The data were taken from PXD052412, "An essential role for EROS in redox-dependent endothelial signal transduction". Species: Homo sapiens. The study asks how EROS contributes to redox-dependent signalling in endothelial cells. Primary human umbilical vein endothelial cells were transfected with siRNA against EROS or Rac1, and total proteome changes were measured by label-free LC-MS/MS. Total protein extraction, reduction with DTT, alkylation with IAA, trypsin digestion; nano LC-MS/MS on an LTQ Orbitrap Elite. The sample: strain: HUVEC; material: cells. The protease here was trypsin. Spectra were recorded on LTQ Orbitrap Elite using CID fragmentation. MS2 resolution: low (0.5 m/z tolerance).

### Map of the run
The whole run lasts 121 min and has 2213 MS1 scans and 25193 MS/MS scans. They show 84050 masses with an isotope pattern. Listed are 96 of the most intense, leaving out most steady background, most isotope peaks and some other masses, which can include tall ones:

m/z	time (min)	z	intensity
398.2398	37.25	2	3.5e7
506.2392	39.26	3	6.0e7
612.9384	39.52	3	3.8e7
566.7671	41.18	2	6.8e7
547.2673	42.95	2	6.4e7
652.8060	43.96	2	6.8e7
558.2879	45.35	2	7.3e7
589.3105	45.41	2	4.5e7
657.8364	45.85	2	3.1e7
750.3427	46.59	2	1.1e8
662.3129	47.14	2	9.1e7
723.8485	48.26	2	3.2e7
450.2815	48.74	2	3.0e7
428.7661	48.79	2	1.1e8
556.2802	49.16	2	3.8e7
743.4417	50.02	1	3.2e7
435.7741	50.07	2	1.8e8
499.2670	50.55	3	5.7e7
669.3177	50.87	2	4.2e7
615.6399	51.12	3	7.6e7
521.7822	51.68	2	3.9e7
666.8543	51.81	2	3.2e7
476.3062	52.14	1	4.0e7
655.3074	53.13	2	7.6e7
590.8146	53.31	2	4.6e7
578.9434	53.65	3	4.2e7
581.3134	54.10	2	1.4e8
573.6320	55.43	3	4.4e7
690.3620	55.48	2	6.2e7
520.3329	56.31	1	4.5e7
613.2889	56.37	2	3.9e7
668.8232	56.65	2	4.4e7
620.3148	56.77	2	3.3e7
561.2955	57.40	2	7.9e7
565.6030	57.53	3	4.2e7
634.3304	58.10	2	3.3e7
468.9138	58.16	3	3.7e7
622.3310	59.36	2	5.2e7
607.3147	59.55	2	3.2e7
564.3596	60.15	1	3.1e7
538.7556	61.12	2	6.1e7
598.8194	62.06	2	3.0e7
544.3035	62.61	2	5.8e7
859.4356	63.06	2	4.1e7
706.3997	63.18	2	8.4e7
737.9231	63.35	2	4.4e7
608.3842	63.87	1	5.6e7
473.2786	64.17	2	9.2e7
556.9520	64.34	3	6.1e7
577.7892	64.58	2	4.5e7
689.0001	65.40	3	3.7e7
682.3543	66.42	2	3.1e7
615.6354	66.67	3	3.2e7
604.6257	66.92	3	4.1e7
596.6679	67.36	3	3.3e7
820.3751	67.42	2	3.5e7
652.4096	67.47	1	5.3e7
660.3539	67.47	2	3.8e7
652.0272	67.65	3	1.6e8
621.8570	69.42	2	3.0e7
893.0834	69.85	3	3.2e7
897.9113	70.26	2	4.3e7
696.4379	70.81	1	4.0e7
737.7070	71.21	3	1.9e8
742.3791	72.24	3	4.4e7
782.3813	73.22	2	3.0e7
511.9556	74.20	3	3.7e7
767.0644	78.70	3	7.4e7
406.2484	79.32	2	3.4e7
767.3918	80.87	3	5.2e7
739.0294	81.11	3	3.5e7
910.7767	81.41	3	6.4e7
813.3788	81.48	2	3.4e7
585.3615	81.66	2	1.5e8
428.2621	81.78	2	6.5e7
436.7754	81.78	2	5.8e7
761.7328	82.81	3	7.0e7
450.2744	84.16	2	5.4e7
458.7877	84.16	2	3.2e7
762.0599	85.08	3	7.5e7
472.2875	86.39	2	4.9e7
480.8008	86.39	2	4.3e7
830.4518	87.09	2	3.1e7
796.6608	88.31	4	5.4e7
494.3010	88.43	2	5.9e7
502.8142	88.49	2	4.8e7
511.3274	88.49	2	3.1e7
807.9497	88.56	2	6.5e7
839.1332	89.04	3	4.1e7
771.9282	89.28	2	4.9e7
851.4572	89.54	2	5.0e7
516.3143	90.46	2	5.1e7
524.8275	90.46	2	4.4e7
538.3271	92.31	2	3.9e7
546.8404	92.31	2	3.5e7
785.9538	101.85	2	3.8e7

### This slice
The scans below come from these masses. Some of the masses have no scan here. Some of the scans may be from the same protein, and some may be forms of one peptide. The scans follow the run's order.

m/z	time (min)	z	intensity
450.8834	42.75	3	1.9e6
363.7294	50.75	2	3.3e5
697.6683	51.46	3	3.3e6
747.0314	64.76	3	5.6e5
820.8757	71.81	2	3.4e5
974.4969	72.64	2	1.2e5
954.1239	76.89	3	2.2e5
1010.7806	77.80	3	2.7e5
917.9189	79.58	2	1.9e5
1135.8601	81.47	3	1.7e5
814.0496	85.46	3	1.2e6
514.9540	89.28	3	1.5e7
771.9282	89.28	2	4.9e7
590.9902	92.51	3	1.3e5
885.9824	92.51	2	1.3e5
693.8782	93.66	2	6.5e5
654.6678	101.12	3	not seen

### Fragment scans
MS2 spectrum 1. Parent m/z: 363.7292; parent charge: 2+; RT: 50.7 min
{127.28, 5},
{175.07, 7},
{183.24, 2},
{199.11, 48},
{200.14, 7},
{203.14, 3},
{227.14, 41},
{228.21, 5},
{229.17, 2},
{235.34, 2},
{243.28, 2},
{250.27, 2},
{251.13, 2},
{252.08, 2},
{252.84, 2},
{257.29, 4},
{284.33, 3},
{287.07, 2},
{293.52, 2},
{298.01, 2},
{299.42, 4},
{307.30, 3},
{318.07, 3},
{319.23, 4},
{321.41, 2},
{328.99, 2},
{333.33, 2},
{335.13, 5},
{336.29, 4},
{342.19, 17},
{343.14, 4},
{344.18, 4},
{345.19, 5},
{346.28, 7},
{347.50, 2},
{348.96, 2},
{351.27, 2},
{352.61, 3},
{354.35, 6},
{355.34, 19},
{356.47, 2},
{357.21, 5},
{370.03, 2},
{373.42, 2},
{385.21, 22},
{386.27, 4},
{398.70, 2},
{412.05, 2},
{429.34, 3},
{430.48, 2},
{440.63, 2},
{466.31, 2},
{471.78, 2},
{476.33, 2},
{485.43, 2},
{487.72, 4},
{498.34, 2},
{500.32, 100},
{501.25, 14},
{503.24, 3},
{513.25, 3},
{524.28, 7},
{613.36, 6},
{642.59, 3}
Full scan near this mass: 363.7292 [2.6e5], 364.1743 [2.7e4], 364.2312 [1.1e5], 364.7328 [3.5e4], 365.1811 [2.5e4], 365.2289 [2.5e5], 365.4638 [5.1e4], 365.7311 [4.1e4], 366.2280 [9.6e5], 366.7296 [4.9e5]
Leading candidate: LLAGGPAK
Probability: 95%
Ion assignments: {"a2": 199.11, "b2": 227.14, "y5": 429.34, "y6": 500.32, "y6+i": 501.25, "y7": 613.36}

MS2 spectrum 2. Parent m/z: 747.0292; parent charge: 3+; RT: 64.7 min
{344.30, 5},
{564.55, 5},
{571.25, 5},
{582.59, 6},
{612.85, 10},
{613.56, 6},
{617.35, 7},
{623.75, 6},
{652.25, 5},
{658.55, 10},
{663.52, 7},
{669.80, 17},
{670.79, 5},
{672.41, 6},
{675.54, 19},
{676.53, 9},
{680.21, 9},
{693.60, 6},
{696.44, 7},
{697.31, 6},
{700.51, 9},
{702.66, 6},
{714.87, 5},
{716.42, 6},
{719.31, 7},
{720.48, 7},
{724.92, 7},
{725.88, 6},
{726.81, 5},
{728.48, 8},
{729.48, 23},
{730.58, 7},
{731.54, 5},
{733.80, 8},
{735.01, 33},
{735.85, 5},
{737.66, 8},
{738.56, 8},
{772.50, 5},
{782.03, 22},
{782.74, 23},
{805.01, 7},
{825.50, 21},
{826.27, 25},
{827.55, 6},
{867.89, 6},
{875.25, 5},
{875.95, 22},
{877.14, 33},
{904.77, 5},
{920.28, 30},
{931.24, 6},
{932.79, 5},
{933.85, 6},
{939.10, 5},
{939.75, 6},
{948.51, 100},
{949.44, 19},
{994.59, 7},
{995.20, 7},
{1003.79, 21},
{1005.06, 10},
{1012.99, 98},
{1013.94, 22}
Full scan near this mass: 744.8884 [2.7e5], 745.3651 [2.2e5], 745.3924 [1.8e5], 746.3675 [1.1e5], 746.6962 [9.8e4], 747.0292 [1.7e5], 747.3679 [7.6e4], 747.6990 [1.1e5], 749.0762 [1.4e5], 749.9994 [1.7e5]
Leading candidate: DVEGSTSPQ[+0.9840]IGDKVEFSISDK
Probability: 80%
Ion assignments: {"b6-H2O": 571.25, "y11^2": 612.85, "b13^2": 658.55, "y12^2 or y19-H2O^3": 669.80, "y6": 696.44, "y13^2": 733.80, "b15^2": 772.50, "y14^2": 782.74, "y7": 825.50, "y15^2": 826.27, "y17^2": 920.28, "y18^2": 948.51, "y19^2": 1012.99}

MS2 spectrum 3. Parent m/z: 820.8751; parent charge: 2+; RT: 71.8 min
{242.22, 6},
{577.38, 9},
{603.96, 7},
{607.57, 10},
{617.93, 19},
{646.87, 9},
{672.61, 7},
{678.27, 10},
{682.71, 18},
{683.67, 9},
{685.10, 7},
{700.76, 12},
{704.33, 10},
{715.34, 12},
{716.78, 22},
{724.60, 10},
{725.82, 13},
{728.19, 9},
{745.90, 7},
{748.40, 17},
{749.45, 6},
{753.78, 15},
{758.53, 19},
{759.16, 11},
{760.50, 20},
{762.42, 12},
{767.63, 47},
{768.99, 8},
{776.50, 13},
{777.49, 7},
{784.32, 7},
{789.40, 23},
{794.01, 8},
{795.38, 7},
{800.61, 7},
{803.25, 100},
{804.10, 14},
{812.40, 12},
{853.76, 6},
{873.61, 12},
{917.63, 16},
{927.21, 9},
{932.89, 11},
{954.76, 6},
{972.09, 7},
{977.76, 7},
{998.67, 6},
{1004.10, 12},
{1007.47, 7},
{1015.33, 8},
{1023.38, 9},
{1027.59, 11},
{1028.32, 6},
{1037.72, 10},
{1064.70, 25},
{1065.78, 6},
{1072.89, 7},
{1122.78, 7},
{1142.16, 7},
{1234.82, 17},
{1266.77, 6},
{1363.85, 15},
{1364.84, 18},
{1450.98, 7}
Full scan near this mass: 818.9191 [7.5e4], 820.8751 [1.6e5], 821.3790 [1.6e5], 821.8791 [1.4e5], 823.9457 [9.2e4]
Leading candidate: TFSHELSDFGLESTA
Probability: 99%
Ion assignments: {"y6": 577.38, "b12^2": 682.71, "y7": 724.60, "b14-H2O^2": 767.63, "b14^2": 776.50, "b8": 917.63, "b9": 1064.70, "b9+i": 1065.78, "b11": 1234.82, "b12": 1363.85, "b13": 1450.98}

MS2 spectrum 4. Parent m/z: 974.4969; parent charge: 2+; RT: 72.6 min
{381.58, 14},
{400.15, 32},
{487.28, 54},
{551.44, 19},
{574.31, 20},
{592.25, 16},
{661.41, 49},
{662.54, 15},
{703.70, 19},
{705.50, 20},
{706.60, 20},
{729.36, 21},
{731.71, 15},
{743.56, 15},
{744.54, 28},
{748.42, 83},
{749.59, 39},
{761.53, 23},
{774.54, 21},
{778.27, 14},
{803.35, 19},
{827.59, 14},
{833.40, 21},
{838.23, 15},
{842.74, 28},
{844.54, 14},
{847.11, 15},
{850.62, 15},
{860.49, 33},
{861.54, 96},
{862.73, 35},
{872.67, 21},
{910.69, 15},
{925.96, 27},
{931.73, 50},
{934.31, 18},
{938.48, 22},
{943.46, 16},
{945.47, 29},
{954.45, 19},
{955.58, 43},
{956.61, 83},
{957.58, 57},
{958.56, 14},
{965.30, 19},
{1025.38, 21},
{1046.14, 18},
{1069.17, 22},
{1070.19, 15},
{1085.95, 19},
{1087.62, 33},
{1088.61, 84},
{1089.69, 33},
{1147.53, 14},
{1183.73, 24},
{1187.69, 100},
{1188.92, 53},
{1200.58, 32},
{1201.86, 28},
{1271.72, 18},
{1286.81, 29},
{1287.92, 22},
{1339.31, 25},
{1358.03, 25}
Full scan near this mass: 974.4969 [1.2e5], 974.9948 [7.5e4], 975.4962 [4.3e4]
Leading candidate: M[+15.9949]ISNEAVVNILSSSSPQR
Probability: 99%
Ion assignments: {"y3": 400.15, "y4": 487.28, "y5 or b5-NH3": 574.31, "y6": 661.41, "y6+i": 662.54, "y7": 748.42, "y7+i": 749.59, "b7": 761.53, "y16^2 or y8-NH3": 844.54, "b8": 860.49, "y8": 861.54, "y8+i": 862.73, "b10": 1087.62, "y10": 1088.61, "y10+i": 1089.69, "b11-NH3": 1183.73, "y11": 1187.69, "b11": 1200.58, "y12": 1286.81, "y12+i": 1287.92}

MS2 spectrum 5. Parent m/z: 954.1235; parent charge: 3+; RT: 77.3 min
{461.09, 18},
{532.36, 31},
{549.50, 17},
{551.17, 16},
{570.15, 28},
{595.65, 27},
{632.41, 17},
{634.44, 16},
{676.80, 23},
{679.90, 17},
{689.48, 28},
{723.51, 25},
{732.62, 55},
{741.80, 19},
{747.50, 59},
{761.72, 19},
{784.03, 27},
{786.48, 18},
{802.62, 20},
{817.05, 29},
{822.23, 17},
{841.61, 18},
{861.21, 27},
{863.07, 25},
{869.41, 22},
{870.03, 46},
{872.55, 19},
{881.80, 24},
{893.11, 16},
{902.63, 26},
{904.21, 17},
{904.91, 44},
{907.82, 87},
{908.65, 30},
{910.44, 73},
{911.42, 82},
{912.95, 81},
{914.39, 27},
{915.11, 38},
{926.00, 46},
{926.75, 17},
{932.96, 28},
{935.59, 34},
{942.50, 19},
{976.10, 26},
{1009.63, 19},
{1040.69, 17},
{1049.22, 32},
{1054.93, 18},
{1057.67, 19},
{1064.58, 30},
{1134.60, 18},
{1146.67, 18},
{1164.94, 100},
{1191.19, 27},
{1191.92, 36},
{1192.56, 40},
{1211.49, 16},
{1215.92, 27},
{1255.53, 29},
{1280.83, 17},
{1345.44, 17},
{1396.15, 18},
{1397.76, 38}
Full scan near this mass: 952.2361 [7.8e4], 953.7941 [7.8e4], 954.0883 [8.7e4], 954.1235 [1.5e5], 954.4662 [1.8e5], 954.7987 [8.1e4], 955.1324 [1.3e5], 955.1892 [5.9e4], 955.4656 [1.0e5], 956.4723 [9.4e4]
Leading candidate: N[+0.9840]LNIINTHAYNQPEDLVYSQPEMR
Probability: 25%
Runners-up: NLNIINTHAYN[+0.9840]QPEDLVYSQPEMR [25%]; NLN[+0.9840]IINTHAYNQPEDLVYSQPEMR [15%]; NLNIINTHAYNQ[+0.9840]PEDLVYSQPEMR [10%]
Too few site-determining ions to place the modification firmly.
Ion assignments (top candidate): {"y4": 532.36, "y12^2": 732.62, "y6": 747.50, "y20^3": 802.62, "b15-H2O^2": 861.21, "b15^2": 870.03, "y7": 910.44, "b17^2": 976.10, "y8": 1009.63, "b18^2": 1057.67, "y19^2": 1146.67, "b20^2": 1164.94, "b12": 1397.76}

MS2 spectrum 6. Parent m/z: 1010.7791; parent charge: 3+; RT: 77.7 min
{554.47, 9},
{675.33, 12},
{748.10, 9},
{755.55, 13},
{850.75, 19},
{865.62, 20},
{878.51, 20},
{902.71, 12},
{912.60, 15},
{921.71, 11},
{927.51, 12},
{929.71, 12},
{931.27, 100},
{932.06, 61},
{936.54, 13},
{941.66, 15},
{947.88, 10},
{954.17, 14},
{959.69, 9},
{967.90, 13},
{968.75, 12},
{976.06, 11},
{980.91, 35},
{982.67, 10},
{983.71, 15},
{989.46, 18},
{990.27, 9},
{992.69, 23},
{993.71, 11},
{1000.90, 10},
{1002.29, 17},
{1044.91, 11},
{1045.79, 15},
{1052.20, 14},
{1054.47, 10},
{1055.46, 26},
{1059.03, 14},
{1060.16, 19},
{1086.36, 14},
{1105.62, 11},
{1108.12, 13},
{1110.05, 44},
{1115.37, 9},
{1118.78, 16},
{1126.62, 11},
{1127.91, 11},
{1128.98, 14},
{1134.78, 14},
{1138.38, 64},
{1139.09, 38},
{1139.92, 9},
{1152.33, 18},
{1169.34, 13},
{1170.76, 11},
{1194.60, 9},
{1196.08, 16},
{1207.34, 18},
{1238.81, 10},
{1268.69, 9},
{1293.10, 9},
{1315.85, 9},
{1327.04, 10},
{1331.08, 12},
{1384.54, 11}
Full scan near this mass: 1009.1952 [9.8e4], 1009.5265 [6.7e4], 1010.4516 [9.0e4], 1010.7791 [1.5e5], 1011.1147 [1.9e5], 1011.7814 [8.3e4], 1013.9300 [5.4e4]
Leading candidate: SYEDM[+15.9949]IGEEVPSDQ[+0.9840]YYWAPLAQHER
Probability: 70%
Runners-up: SYEDM[+15.9949]IGEEVPSDQYYWAPLAQHER picked at isotope +1 [10%]
The 1 Da shift has two readings: isotope or deamidation.
Ion assignments (top candidate): {"y15^2": 931.27, "y16^2": 980.91, "y17^2": 1045.79, "b17^2": 1055.46, "y18^2": 1110.05, "y19^2": 1138.38, "b10": 1169.34, "b20^2": 1196.08, "y21^2": 1268.69}

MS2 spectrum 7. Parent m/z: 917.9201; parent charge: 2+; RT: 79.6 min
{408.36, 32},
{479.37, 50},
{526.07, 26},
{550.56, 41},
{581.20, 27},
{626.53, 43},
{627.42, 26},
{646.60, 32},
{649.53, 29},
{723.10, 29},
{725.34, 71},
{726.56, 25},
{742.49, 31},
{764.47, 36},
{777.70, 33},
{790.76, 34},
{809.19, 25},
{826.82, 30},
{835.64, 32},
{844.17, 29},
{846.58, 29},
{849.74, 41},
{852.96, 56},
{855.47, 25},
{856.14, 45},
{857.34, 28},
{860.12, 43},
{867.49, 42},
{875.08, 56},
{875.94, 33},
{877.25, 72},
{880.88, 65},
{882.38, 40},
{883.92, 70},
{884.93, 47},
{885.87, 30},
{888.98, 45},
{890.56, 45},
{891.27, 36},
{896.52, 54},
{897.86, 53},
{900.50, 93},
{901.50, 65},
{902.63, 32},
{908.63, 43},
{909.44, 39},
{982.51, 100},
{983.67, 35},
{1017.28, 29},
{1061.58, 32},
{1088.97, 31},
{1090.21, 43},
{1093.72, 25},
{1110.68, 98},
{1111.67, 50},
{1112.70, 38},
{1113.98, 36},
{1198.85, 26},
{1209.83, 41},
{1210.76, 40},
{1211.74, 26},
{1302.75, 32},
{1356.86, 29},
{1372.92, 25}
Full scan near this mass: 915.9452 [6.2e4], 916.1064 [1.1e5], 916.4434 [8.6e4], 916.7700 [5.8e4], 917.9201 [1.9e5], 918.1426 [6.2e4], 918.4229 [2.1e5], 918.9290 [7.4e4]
Leading candidate: AFEDYVQSMDVAAFNK
Probability: 99%
Ion assignments: {"y3": 408.36, "y4": 479.37, "y5": 550.56, "b5": 626.53, "y6": 649.53, "b6": 725.34, "y7": 764.47, "y14^2": 809.19, "y9": 982.51, "y9+i": 983.67, "y10-NH3": 1093.72, "y10": 1110.68, "y10+i": 1111.67, "y11": 1209.83, "b12": 1356.86, "y12": 1372.92}

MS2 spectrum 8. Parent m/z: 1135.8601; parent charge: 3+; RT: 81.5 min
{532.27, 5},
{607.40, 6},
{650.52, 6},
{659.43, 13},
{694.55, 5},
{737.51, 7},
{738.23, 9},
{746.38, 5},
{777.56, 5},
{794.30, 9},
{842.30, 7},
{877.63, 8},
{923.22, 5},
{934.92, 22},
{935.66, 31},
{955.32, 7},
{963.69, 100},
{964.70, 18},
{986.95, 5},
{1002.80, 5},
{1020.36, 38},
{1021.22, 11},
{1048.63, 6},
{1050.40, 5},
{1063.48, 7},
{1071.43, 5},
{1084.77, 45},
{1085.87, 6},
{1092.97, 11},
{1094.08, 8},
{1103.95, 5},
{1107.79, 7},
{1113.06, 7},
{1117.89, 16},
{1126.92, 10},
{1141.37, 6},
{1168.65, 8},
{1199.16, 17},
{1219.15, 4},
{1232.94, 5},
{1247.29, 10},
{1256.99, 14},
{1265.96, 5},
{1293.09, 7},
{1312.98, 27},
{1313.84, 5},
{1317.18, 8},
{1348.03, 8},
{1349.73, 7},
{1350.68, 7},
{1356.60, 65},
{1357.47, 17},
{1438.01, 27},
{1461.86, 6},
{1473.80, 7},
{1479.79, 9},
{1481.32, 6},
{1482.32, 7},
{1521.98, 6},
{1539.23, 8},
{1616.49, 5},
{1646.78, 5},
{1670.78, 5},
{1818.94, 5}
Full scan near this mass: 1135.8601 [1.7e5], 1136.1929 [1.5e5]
Leading candidate: ISENSYSLDDLEIGPGQLSSSTFDSEKN[+0.9840]ESR
Probability: 45%
Runners-up: ISENSYSLDDLEIGPGQ[+0.9840]LSSSTFDSEKNESR [45%]
Too few site-determining ions to place the modification firmly.
Ion assignments (top candidate): {"y10^2": 607.40, "y13^2": 738.23, "y6-NH3": 746.38, "y14^2 or y22-NH3^3": 794.30, "y17^2": 935.66, "y18^2": 963.69, "y19^2": 1020.36, "y20^2": 1084.77, "y22^2": 1199.16, "y23^2": 1256.99, "y24^2 or b25-H2O^2": 1312.98, "y25^2": 1356.60, "y26^2": 1438.01, "b13": 1479.79, "b30^2": 1616.49, "y30^2": 1646.78, "b17": 1818.94}

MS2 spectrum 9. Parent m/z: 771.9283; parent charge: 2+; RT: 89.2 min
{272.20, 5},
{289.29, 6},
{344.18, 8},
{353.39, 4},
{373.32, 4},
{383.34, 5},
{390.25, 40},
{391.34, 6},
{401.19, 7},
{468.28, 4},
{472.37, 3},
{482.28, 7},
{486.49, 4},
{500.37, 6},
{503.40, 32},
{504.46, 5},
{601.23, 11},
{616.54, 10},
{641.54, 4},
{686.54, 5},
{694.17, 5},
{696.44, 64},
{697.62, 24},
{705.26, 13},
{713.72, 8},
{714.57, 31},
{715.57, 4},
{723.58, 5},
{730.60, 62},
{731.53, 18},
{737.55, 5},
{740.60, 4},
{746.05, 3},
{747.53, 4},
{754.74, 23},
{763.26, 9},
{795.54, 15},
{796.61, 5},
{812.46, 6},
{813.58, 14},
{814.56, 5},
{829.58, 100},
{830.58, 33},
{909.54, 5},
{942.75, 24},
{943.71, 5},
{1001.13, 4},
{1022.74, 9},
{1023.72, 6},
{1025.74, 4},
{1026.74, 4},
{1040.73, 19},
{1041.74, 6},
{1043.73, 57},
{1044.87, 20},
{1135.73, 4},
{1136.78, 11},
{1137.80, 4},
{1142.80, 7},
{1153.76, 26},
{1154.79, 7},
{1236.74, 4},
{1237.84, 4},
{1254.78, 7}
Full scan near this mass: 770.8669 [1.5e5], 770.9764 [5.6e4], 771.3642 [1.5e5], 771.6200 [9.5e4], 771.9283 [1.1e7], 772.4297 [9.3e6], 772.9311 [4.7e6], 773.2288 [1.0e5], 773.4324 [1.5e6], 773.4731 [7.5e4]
Leading candidate: GVDEVTIVNILTNR
Probability: 99%
Ion assignments: {"y2": 289.29, "b4-H2O": 383.34, "y3": 390.25, "y3+i": 391.34, "b4": 401.19, "a5": 472.37, "b5-H2O": 482.28, "b5": 500.37, "y4": 503.40, "y4+i": 504.46, "b6": 601.23, "y5": 616.54, "y12^2": 694.17, "b7-H2O": 696.44, "b7-H2O+i": 697.62, "b7": 714.57, "b7+i": 715.57, "y6": 730.60, "y6+i": 731.53, "prec-H2O^2": 763.26, "b8-H2O": 795.54, "b8-H2O+i": 796.61, "b8": 813.58, "b8+i": 814.56, "y7": 829.58, "y7+i": 830.58, "b9-H2O": 909.54, "y8": 942.75, "y8+i": 943.71, "b10-H2O": 1022.74, "y9-H2O": 1025.74, "y9-NH3": 1026.74, "b10": 1040.73, "b10+i": 1041.74, "y9": 1043.73, "y9+i": 1044.87, "b11-H2O": 1135.73, "b11-NH3": 1136.78, "b11-NH3+i": 1137.80, "y10": 1142.80, "b11": 1153.76, "b11+i": 1154.79, "b12-H2O": 1236.74}

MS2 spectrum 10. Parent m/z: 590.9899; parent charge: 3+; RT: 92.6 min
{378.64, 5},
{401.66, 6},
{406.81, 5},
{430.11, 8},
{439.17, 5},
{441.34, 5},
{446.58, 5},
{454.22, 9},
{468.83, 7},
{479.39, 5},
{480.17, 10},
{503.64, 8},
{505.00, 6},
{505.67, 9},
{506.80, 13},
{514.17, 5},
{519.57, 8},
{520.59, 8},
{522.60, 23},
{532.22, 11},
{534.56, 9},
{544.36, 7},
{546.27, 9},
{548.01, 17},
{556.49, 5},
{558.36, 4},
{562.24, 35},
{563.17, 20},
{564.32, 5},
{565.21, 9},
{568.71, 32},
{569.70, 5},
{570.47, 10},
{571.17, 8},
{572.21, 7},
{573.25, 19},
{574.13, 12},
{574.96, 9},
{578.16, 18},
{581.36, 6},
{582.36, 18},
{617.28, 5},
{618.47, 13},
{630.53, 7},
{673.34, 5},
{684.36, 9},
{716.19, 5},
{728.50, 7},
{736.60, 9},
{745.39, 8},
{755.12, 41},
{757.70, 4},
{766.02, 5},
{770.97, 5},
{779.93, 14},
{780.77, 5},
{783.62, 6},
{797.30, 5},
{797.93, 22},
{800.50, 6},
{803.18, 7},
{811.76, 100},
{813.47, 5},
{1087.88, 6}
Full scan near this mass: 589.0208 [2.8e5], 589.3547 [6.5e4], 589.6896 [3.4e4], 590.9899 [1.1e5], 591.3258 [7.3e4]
Leading candidate: VLQLYQITQINHGLM
Probability: 99%
Ion assignments: {"y7^2": 406.81, "b4": 454.22, "b8^2": 480.17, "b9^2": 544.36, "y10-H2O^2": 568.71, "y5": 571.17, "y10^2": 578.16, "b5": 617.28, "y6": 684.36, "b6": 745.39, "b13^2": 755.12, "y13^2": 779.93, "b14^2": 811.76}

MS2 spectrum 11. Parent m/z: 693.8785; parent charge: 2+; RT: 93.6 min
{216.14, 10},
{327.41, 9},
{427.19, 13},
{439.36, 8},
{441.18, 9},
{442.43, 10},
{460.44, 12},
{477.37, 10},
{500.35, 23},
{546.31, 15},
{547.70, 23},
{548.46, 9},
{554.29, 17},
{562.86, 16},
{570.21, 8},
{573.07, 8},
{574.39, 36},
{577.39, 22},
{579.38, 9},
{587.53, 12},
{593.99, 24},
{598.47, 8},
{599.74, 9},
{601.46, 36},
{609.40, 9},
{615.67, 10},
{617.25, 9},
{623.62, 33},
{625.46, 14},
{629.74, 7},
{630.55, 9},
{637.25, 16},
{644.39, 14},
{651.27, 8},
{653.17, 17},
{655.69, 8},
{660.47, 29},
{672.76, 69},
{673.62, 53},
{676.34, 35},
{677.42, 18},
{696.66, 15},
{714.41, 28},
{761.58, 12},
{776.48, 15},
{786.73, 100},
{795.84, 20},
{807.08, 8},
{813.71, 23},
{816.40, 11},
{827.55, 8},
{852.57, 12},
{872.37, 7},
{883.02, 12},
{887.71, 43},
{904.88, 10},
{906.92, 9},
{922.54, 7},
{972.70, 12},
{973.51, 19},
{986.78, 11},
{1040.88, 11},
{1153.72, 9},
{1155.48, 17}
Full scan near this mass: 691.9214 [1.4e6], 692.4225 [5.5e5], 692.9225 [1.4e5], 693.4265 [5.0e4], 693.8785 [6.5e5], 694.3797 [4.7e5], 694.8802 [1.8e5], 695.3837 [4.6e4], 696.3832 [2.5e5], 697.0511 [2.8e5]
Compared with scan 9, the neutral mass is about 156.10 Da lighter. Shared peaks include that scan's b5, b6, b7, b8, b10 and b11. Shifted by that mass: scan 9's y5 to 460.44 (y4 here), y6 to 574.39 (y5 here), y8 to 786.73 (y7 here), y9 to 887.71 (y8 here), y10 to 986.78 (y9 here).
Leading candidate: GVDEVTIVNILTN
Probability: 99%
Ion assignments: {"y4-H2O": 442.43, "y4": 460.44, "b5": 500.35, "y5": 574.39, "b6": 601.46, "b7-H2O": 696.66, "b7": 714.41, "y7": 786.73, "b8": 813.71, "y8": 887.71, "y9": 986.78, "b10": 1040.88, "b11": 1153.72}

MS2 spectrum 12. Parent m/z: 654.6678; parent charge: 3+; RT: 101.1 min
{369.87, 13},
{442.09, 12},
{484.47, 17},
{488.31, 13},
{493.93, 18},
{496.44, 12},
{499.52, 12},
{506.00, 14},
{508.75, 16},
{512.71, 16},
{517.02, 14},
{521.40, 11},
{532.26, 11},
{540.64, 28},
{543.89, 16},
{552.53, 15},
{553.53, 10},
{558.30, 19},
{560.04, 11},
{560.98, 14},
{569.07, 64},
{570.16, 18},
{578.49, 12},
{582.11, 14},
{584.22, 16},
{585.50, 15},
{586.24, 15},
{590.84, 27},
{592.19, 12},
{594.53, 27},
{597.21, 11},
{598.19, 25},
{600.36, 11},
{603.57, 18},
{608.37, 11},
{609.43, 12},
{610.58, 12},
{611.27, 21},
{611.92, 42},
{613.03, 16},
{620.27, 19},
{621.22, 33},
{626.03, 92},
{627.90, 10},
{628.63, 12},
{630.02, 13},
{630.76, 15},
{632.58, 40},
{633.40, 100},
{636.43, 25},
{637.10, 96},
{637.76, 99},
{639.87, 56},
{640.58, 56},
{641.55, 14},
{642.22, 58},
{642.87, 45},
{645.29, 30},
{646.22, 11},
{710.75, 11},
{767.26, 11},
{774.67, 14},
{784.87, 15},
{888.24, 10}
Leading candidate: SGAPTALLDPRSYHTYGR
Probability: 90%
Ion assignments: {"y4": 496.44, "y9^2": 569.07, "b7": 598.19, "y17^3 or y10^2": 626.03, "y5": 633.40}

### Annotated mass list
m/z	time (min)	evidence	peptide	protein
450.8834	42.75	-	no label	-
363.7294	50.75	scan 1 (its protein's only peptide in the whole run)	LLAGGPAK	RMND5B (rests on one peptide)
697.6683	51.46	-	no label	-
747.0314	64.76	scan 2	DVEGSTSPQ[+0.9840]IGDKVEFSISDK (uncertain)	CSDE1, if the peptide is right
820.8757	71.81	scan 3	TFSHELSDFGLESTA	PDIA3
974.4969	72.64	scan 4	M[+15.9949]ISNEAVVNILSSSSPQR	ENG
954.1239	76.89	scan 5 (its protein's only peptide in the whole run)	N[+0.9840]LNIINTHAYNQPEDLVYSQPEMR (only a guess)	PTPN14, if the peptide is right (rests on one peptide)
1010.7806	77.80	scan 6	SYEDM[+15.9949]IGEEVPSDQ[+0.9840]YYWAPLAQHER (uncertain)	CTNND1, if the peptide is right
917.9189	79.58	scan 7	AFEDYVQSMDVAAFNK	EEF1B2
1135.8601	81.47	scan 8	ISENSYSLDDLEIGPGQLSSSTFDSEKN[+0.9840]ESR (site uncertain)	LIMA1
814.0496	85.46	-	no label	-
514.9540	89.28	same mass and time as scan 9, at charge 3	GVDEVTIVNILTNR	ANXA2
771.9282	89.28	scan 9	GVDEVTIVNILTNR	ANXA2
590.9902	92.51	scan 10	VLQLYQITQINHGLM	DYNC1H1
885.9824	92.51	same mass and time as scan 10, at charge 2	VLQLYQITQINHGLM	DYNC1H1
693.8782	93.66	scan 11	GVDEVTIVNILTN	ANXA2
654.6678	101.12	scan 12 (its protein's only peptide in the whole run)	SGAPTALLDPRSYHTYGR	DOCK8 (rests on one peptide)

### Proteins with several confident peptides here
- Scans 9 and 11: 2 peptides of Annexin A2 (ANXA2, P07355). These scans cover residues 50-63 of its 339 residues.